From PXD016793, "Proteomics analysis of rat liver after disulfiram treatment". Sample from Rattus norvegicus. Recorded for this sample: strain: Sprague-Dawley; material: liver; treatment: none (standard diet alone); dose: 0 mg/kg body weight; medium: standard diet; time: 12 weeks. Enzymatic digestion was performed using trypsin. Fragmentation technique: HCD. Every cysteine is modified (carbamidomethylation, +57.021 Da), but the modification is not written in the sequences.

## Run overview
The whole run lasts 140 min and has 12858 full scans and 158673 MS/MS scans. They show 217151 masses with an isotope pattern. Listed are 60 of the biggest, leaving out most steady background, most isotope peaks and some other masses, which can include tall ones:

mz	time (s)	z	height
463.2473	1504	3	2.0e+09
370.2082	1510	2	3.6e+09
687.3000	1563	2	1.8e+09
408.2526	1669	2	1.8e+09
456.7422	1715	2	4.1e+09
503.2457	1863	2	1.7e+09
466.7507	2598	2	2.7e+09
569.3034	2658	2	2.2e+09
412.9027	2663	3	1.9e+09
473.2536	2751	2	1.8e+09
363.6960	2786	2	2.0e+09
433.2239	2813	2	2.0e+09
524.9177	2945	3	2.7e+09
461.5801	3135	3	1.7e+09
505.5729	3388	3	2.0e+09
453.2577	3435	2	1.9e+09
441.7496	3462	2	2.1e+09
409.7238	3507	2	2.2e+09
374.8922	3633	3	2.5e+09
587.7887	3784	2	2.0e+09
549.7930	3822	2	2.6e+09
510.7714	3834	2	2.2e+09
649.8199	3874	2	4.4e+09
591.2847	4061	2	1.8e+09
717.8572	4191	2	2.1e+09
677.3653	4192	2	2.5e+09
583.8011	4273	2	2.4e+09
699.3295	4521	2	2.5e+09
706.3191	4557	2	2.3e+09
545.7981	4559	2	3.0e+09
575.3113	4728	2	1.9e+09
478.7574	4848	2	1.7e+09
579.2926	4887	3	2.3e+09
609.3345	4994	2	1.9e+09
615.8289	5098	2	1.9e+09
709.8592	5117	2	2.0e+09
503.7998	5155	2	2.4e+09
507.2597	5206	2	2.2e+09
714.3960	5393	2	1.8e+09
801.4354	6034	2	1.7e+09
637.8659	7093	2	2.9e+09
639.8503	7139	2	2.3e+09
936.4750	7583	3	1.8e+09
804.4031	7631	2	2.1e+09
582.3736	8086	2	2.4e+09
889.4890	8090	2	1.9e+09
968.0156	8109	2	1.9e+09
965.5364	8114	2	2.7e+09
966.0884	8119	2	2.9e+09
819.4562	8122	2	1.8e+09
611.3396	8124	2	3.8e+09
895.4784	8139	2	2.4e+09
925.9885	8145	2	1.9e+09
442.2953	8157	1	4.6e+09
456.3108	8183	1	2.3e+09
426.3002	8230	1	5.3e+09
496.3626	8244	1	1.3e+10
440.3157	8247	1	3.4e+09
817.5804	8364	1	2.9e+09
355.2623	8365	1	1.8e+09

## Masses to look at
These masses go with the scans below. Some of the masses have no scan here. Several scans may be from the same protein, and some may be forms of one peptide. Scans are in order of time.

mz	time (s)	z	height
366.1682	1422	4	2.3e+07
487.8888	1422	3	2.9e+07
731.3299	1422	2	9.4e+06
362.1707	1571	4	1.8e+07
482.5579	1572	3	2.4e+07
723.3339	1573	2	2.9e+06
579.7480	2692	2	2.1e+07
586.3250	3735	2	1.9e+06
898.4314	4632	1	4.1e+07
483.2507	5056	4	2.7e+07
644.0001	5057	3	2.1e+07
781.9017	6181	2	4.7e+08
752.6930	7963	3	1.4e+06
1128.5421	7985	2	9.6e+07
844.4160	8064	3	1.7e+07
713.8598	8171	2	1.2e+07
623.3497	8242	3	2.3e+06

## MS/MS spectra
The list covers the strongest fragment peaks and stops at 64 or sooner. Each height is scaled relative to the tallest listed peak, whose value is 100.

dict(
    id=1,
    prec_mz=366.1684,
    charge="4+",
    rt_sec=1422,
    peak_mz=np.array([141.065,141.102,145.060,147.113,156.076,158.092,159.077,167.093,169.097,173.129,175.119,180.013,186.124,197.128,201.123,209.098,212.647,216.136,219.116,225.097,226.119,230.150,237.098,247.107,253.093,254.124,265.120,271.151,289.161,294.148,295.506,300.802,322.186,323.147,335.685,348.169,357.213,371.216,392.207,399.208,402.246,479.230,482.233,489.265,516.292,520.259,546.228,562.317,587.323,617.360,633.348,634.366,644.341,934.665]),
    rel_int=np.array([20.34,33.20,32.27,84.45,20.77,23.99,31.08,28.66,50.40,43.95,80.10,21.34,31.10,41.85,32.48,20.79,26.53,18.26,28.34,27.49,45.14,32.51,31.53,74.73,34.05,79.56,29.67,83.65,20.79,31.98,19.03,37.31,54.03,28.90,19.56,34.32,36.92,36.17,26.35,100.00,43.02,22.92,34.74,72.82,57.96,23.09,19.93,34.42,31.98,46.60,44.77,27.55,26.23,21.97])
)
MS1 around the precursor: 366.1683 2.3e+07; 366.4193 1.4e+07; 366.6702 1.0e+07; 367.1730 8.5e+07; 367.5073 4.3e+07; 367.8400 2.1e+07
Interpretation: NRQPQYEDHM(+15.99)K - very high, 98%
Protein: Cytochrome P450 2A2 (Cyp2a2, P15149) (or a close relative)
Fragment assignments:
ion	m/z
y1 +K	147.113
y2 +M(+15.99)	294.148
y4 +DH	546.228
b2 +NR	271.151
b3 +Q	399.208
y2-CH4SO	230.150
y4-CH4SO	482.233
b2-NH3	254.124
b4-NH3	479.230
a3	371.216

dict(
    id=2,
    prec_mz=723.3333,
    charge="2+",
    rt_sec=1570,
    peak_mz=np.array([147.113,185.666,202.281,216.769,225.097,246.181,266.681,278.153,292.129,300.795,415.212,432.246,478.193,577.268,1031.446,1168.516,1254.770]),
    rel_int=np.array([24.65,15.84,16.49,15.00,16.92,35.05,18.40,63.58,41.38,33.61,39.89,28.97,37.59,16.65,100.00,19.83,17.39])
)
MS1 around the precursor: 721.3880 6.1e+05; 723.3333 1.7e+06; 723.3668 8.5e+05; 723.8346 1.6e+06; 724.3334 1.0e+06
Interpretation: NRQPQYEDHMK - high, 90%
Protein: Cytochrome P450 2A2 (Cyp2a2, P15149) (or a close relative)
Fragment assignments:
ion	m/z
y1 +K	147.113
y2 +M	278.153
y3 +H	415.212
b8	1031.446
b9 +H	1168.516
internal QY	292.129

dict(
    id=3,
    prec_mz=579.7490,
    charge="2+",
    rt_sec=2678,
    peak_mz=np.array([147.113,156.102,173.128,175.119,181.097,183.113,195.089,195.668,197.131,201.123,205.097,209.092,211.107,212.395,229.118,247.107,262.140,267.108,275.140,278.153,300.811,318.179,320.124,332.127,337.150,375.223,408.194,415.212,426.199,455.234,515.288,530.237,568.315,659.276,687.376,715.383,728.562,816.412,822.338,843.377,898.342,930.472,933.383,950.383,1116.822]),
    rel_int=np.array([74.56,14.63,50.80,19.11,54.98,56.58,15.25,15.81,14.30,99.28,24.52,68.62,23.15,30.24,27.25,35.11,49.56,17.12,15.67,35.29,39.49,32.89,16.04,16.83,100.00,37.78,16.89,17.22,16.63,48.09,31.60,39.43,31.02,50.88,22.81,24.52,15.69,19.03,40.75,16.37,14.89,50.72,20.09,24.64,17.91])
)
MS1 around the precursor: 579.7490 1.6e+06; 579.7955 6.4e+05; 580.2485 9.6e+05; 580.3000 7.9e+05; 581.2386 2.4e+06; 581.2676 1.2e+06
Relative to scan 2, this peptide measures about 287.17 Da lighter. Shared peaks include scan 2's y1, y2 and y3.
Interpretation: (-17.03)-QPQYEDHMK - very high, 99%
Protein: Cytochrome P450 2A2 (Cyp2a2, P15149) (or a close relative)
Fragment assignments:
ion	m/z
y1 +K	147.113
y2 +M	278.153
y3 +H	415.212
y4 +D	530.237
y5 +E	659.276
y6 +Y	822.338
b2 +(-17.03)-QP	209.092
b3 +Q	337.150
y7-NH3	933.383
b3-NH3	320.124
a2	181.097
Probably co-isolated: EVNTFIHGNK (2+, m/z 579.80): b2 229.118, y3 318.179, y4 455.234, y6 715.383, y8 930.472

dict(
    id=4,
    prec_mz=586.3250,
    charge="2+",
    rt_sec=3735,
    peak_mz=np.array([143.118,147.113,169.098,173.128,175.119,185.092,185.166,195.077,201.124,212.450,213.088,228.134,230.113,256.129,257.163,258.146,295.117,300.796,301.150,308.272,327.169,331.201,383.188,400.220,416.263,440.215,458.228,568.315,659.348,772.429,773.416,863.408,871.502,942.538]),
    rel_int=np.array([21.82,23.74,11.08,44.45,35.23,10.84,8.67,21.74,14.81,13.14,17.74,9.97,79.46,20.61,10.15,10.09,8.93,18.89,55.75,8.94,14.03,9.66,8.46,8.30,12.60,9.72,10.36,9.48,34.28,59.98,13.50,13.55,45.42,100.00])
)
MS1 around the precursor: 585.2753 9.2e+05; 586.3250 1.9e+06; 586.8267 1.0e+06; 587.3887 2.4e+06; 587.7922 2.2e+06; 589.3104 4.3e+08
Interpretation: TQAVINEIQR - very high, 99%
Protein: Cytochrome P450 2A2 (Cyp2a2, P15149) (or a close relative)
Fragment assignments:
ion	m/z
y1 +R	175.119
y3 +IQ	416.263
y5 +NE	659.348
y6 +I	772.429
y7 +V	871.502
y8 +A	942.538
b2 +TQ	230.113
b3 +A	301.150
b4 +V	400.220
b2-NH3	213.088
internal IN	228.134

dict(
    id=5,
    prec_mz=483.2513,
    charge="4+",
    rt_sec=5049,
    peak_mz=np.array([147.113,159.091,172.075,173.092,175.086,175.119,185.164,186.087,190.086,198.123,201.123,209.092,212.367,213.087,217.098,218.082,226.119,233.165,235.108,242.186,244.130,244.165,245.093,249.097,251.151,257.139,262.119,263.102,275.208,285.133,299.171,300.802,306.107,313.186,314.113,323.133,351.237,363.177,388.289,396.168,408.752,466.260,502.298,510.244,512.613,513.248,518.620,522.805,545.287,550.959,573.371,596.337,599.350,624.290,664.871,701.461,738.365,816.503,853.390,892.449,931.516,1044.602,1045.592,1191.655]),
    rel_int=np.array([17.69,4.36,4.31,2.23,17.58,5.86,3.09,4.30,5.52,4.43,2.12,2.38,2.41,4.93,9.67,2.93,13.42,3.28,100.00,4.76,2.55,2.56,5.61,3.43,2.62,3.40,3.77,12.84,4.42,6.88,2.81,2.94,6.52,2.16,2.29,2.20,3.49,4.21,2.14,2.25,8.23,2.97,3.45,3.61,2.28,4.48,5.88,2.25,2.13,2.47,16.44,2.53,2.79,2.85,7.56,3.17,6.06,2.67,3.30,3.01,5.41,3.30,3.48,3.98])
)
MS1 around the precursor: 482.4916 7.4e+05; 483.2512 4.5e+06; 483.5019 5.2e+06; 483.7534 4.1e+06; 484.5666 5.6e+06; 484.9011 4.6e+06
Interpretation: DFNPQHFLDDKGQLKK - very high, 99%
Protein: Cytochrome P450 2A2 (Cyp2a2, P15149)
Fragment assignments:
ion	m/z
y1 +K	147.113
y2 +K	275.208
y3 +L	388.289
y5 +GQ	573.371
y6 +K	701.461
y6++	351.237
y7 +D	816.503
y7++	408.752
y8 +D	931.516
y8++	466.260
y9 +L	1044.602
y9++	522.805
y10 +F	1191.655
y10++	596.337
y11++ +H	664.871
y13+++ +PQ	518.620
b2 +DF	263.102
b15++	892.449
b2-H2O	245.093
a2	235.108
internal GQ	186.087
internal PQ-CO	198.123
internal PQ	226.119
internal LK	242.186
internal DK	244.130
internal HF-CO	257.139
internal FN	262.119
internal HF	285.133
internal GQL	299.171
internal PQH	363.177
internal PQHF	510.244
internal HFLD	513.248

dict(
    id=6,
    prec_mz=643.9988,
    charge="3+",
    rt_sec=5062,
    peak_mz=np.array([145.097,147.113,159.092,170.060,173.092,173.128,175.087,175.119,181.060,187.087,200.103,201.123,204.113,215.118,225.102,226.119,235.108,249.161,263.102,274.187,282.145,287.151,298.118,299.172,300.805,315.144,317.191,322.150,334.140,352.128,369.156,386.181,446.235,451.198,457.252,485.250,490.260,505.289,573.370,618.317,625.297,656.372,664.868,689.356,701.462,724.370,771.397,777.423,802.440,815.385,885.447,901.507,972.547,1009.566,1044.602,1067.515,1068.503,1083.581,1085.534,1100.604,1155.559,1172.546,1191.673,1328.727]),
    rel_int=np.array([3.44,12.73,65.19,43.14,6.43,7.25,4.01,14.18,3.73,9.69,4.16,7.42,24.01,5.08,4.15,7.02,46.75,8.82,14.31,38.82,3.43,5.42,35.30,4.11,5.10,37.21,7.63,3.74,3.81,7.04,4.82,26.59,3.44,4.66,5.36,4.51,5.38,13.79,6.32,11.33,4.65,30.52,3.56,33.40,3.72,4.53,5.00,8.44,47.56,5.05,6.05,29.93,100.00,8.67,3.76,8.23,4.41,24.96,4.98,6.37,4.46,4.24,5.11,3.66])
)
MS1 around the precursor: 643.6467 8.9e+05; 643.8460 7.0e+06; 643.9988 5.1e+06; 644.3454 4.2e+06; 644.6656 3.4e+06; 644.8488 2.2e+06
Same neutral mass as scan 5, in a different charge state and at about the same time. Shared peaks include that scan's b2, y1, y5, y6, y9, y10 and y11++.
Interpretation: DFNPQHFLDDKGQLKK - high, 90%
Protein: Cytochrome P450 2A2 (Cyp2a2, P15149)
Fragment assignments:
ion	m/z
y1 +K	147.113
y5	573.370
y6 +K	701.462
y9 +LDD	1044.602
y10 +F	1191.673
y11 +H	1328.727
y11++	664.868
y13++ +PQ	777.423
b2 +DF	263.102
a2	235.108
Probably co-isolated: WQAVLAQTDVR (2+, m/z 643.85): y1 175.119, y2 274.187, b2 315.144, b3 386.181, b4 485.250, y4 490.260, y5 618.317, y6 689.356, y7 802.440, y8 901.507, y9 972.547, y10 1100.604

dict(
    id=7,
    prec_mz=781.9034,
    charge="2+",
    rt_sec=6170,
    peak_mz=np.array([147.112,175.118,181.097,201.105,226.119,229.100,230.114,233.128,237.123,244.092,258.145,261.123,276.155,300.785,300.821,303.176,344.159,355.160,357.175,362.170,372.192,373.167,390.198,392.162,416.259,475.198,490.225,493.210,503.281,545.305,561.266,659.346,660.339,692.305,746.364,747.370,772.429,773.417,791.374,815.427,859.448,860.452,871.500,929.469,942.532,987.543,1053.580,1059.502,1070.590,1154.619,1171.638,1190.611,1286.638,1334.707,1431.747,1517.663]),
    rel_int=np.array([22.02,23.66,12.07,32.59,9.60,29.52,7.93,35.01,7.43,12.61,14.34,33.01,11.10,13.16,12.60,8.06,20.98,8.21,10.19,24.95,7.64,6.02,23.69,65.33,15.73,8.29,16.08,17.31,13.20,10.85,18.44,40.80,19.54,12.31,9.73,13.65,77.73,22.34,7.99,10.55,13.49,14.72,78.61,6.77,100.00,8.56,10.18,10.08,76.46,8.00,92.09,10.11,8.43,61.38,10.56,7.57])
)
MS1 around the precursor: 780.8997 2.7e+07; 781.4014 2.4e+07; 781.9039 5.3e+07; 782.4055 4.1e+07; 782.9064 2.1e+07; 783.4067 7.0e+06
Against scan 4, the neutral mass is about 391.16 Da heavier. Recurring here: scan 4's y1, y3, y5, y6, y7 and y8. Shifted by that mass: that scan's b3 to 692.305 (b6 here), b4 to 791.374 (b7 here).
Interpretation: MPYTQAVINEIQR - very high, 99%
Protein: Cytochrome P450 2A2 (Cyp2a2, P15149) (or a close relative)
Fragment assignments:
ion	m/z
y1 +R	175.118
y2 +Q	303.176
y3 +I	416.259
y4 +E	545.305
y5 +N	659.346
y6 +I	772.429
y7 +V	871.500
y8 +A	942.532
y9 +Q	1070.590
y10 +T	1171.638
y11 +Y	1334.707
y12 +P	1431.747
b2 +MP	229.100
b3 +Y	392.162
b4 +T	493.210
b6 +QA	692.305
b7 +V	791.374
y10-NH3	1154.619
b4-H2O	475.198
a2	201.105
internal TQ	230.114
internal PY-CO	233.128
internal NE	244.092
internal PY	261.123
internal PYT-H2O	344.159
internal INE	357.175
internal PYT	362.170
internal PYTQ	490.225
internal PYTQA	561.266

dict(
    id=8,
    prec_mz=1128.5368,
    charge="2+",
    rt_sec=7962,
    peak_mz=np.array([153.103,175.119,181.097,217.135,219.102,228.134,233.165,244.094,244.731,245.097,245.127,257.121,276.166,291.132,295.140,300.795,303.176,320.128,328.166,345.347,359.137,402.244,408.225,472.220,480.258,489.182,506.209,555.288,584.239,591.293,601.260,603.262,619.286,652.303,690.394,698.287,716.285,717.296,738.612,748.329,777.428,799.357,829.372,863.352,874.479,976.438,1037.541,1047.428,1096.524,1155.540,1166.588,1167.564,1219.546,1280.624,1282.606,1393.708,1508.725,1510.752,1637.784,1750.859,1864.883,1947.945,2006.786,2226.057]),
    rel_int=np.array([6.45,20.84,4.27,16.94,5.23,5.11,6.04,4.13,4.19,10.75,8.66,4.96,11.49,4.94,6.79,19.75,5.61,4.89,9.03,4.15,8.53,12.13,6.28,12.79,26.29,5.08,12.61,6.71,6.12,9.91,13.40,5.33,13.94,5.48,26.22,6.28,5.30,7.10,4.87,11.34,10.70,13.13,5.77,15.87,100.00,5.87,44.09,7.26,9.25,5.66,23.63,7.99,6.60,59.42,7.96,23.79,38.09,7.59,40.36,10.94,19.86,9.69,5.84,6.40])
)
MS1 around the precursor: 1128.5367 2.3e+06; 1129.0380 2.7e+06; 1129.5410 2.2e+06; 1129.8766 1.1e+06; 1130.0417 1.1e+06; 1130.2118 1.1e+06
Interpretation: FPM(+15.99)NLEDINEYPSPIGFTR - very high, 99%
Protein: Cytochrome P450 2A2 (Cyp2a2, P15149)
Fragment assignments:
ion	m/z
y1 +R	175.119
y2 +T	276.166
y4 +GF	480.258
y6 +PI	690.394
y7 +S	777.428
y8 +P	874.479
y9 +Y	1037.541
y10 +E	1166.588
y11 +N	1280.624
y12 +I	1393.708
y13 +D	1508.725
y14 +E	1637.784
y15 +L	1750.859
y16 +N	1864.883
b2 +FP	245.127
b4 +M(+15.99)N	506.209
b5 +L	619.286
b6 +E	748.329
b7 +D	863.352
b8 +I	976.438
b10 +NE	1219.546
y17-CH4SO	1947.945
b3-CH4SO	328.166
b4-NH3	489.182
b5-CH4SO	555.288
b7-CH4SO	799.357
a2	217.135
a5	591.293
internal NL	228.134
internal NE	244.094
internal PM(+15.99)	245.097
internal PM(+15.99)N	359.137
internal PM(+15.99)NL	472.220
internal PM(+15.99)NLE	601.260

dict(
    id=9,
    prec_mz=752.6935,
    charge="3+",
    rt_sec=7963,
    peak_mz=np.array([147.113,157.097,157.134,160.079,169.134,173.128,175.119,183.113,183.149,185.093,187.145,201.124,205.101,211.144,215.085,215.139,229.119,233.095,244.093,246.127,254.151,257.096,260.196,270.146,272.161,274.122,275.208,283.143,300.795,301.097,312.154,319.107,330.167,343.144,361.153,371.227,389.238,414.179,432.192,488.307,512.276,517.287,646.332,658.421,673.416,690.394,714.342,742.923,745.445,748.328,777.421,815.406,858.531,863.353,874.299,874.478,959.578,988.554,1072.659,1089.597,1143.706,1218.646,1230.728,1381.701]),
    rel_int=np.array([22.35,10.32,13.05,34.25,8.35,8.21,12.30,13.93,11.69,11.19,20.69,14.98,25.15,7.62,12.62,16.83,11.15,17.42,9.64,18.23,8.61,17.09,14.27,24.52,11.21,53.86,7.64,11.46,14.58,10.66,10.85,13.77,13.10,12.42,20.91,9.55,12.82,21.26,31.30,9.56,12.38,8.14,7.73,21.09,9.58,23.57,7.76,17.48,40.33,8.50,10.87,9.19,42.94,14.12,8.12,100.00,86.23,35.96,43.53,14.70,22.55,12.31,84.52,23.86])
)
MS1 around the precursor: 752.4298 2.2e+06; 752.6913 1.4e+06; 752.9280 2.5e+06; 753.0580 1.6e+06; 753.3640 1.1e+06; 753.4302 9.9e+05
Same neutral mass as scan 8, in a different charge state and at about the same time. The peaks in common include that scan's b6, b7, y1, y6, y7 and y8.
Interpretation: FPM(+15.99)NLEDINEYPSPIGFTR - high, 90%
Protein: Cytochrome P450 2A2 (Cyp2a2, P15149)
Fragment assignments:
ion	m/z
y1 +R	175.119
y6	690.394
y7 +S	777.421
y8 +P	874.478
b6	748.328
b7 +D	863.353
Probably co-isolated: LCSALTLSGLVEIK (2+, m/z 752.43): y1 147.113, y2 260.196, b2 274.122, b3 361.153, y3 389.238, b4 432.192, y4 488.307, y7 745.445, y8 858.531, y9 959.578, y10 1072.659, y12 1230.728

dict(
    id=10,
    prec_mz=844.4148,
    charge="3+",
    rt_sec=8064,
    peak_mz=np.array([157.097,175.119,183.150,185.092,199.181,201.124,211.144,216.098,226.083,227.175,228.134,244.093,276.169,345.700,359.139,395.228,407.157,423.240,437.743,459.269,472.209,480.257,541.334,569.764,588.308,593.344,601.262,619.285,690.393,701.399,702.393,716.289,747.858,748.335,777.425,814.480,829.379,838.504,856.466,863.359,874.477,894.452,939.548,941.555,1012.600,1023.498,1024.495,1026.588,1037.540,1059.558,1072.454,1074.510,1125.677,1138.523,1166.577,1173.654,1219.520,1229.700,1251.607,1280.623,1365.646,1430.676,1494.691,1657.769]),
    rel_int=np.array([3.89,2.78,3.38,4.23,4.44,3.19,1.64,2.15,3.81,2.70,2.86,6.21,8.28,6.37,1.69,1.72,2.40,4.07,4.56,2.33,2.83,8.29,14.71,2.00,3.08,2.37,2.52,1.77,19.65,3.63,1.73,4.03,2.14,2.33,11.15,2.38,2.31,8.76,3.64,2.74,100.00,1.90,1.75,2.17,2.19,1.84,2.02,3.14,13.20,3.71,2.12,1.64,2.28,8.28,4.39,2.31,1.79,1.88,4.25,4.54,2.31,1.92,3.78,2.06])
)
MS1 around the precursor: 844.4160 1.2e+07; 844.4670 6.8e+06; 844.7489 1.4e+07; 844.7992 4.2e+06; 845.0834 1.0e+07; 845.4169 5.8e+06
Compared with scan 8, the neutral mass is about 275.16 Da heavier. Recurring here: that scan's y1, y4, y6, y7, y8, y9, y10 and y11. Shifted by that mass: scan 8's b5 to 894.452 (b7 here), b6 to 1023.498 (b8 here), b7 to 1138.523 (b9 here), b8 to 1251.607 (b10 here), b10 to 1494.691 (b12 here).
Interpretation: FKFPM(+15.99)NLEDINEYPSPIGFTR - very high, 99%
Protein: Cytochrome P450 2A2 (Cyp2a2, P15149)
Fragment assignments:
ion	m/z
y1 +R	175.119
y4 +GFT	480.257
y5 +I	593.344
y6 +P	690.393
y6++	345.700
y7 +S	777.425
y8 +P	874.477
y8++	437.743
y9 +Y	1037.540
y10 +E	1166.577
y11 +N	1280.623
b2 +FK	276.169
b3 +F	423.240
b7	894.452
b8 +E	1023.498
b9 +D	1138.523
b9++	569.764
b10 +I	1251.607
b11 +N	1365.646
b12 +E	1494.691
b12++	747.858
b13 +Y	1657.769
b13++	829.379
y8-H2O	856.466
internal PS-CO	157.097
internal PI-CO	183.150
internal PS	185.092
internal PI	211.144
internal NE-CO	216.098
internal NE-H2O	226.083
internal NL	228.134
internal NE	244.093
internal PM(+15.99)N	359.139
internal PSPI	395.228
internal NEY	407.157
internal PM(+15.99)NLE	601.262
internal PM(+15.99)NLED	716.289
b8 isotope	1024.495

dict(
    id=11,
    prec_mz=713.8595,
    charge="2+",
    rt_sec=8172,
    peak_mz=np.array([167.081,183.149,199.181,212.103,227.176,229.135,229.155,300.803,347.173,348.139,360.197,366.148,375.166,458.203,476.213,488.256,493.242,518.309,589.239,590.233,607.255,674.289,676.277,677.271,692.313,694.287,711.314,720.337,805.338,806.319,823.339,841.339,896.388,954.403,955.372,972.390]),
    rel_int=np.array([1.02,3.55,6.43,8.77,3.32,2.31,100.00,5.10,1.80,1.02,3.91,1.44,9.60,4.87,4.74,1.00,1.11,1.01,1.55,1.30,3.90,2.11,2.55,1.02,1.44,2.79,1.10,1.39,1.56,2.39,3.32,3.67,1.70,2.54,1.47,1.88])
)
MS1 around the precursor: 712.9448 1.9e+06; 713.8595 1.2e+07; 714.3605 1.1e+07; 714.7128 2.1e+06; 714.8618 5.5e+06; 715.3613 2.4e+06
Interpretation: IIPNYTMSFMPI - high, 90%
Protein: Cytochrome P450 2A2 (Cyp2a2, P15149)
Fragment assignments:
ion	m/z
y2 +PI	229.155
y3 +M	360.197
b2 +II	227.176
a2	199.181
internal PN	212.103
internal MSF-H2O	348.139
internal MSF	366.148
internal PNY	375.166
internal PNYT	476.213
internal PNYTM	607.255
internal PNYTMS	694.287

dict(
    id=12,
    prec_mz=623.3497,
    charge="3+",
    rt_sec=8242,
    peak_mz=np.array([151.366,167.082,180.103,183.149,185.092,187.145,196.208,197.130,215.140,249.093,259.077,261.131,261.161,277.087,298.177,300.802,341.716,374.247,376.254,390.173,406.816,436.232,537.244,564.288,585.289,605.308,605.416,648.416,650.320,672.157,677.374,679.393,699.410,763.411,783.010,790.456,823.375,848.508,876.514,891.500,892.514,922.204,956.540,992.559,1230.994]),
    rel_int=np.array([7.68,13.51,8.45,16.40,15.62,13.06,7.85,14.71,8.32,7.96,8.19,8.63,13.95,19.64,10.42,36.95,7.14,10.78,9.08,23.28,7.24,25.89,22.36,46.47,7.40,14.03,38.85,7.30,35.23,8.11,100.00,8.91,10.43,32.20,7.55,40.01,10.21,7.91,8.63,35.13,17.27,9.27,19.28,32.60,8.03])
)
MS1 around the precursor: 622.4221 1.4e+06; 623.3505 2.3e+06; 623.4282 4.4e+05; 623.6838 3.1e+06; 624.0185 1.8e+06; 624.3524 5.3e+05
Interpretation: M(+15.99)ELFLLLTTILQNFR - very high, 99%
Protein: Cytochrome P450 2A2 (Cyp2a2, P15149) (or a close relative)
Fragment assignments:
ion	m/z
y3 +NFR	436.232
y4 +Q	564.288
y5 +L	677.374
y6 +I	790.456
y7 +T	891.500
y8 +T	992.559
b2 +M(+15.99)E	277.087
b3 +L	390.173
b4 +F	537.244
b5 +L	650.320
b6 +L	763.411
b2-H2O	259.077
b6-CH4SO	699.410
a2	249.093
internal LT-CO	187.145
internal LT-H2O	197.130
internal LT	215.140
internal LF	261.161
internal LFL	374.247

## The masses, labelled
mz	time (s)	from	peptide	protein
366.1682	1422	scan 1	NRQPQYEDHM(+15.99)K	Cyp2a2 (or a close relative)
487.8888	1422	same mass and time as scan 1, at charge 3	NRQPQYEDHM(+15.99)K	Cyp2a2 (or a close relative)
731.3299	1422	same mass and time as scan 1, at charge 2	NRQPQYEDHM(+15.99)K	Cyp2a2 (or a close relative)
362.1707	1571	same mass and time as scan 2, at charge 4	NRQPQYEDHMK	Cyp2a2 (or a close relative)
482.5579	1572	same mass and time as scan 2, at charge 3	NRQPQYEDHMK	Cyp2a2 (or a close relative)
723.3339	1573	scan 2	NRQPQYEDHMK	Cyp2a2 (or a close relative)
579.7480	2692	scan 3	(-17.03)-QPQYEDHMK	Cyp2a2 (or a close relative)
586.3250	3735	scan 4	TQAVINEIQR	Cyp2a2 (or a close relative)
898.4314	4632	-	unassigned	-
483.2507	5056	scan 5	DFNPQHFLDDKGQLKK	Cyp2a2
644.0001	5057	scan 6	DFNPQHFLDDKGQLKK	Cyp2a2
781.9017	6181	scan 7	MPYTQAVINEIQR	Cyp2a2 (or a close relative)
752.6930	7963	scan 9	FPM(+15.99)NLEDINEYPSPIGFTR	Cyp2a2
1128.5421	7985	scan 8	FPM(+15.99)NLEDINEYPSPIGFTR	Cyp2a2
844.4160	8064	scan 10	FKFPM(+15.99)NLEDINEYPSPIGFTR	Cyp2a2
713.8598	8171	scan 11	IIPNYTMSFMPI	Cyp2a2
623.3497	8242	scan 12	M(+15.99)ELFLLLTTILQNFR	Cyp2a2 (or a close relative)

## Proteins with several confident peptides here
- Scans 1, 2, 3, 4, 5, 6, 7, 8, 9, 10, 11 and 12: 9 peptides of Cytochrome P450 2A2 (Cyp2a2, P15149). These scans cover residues 336-359, 408-423 and 445-492 of its 492 residues. 5 of the peptides could also come from a close relative.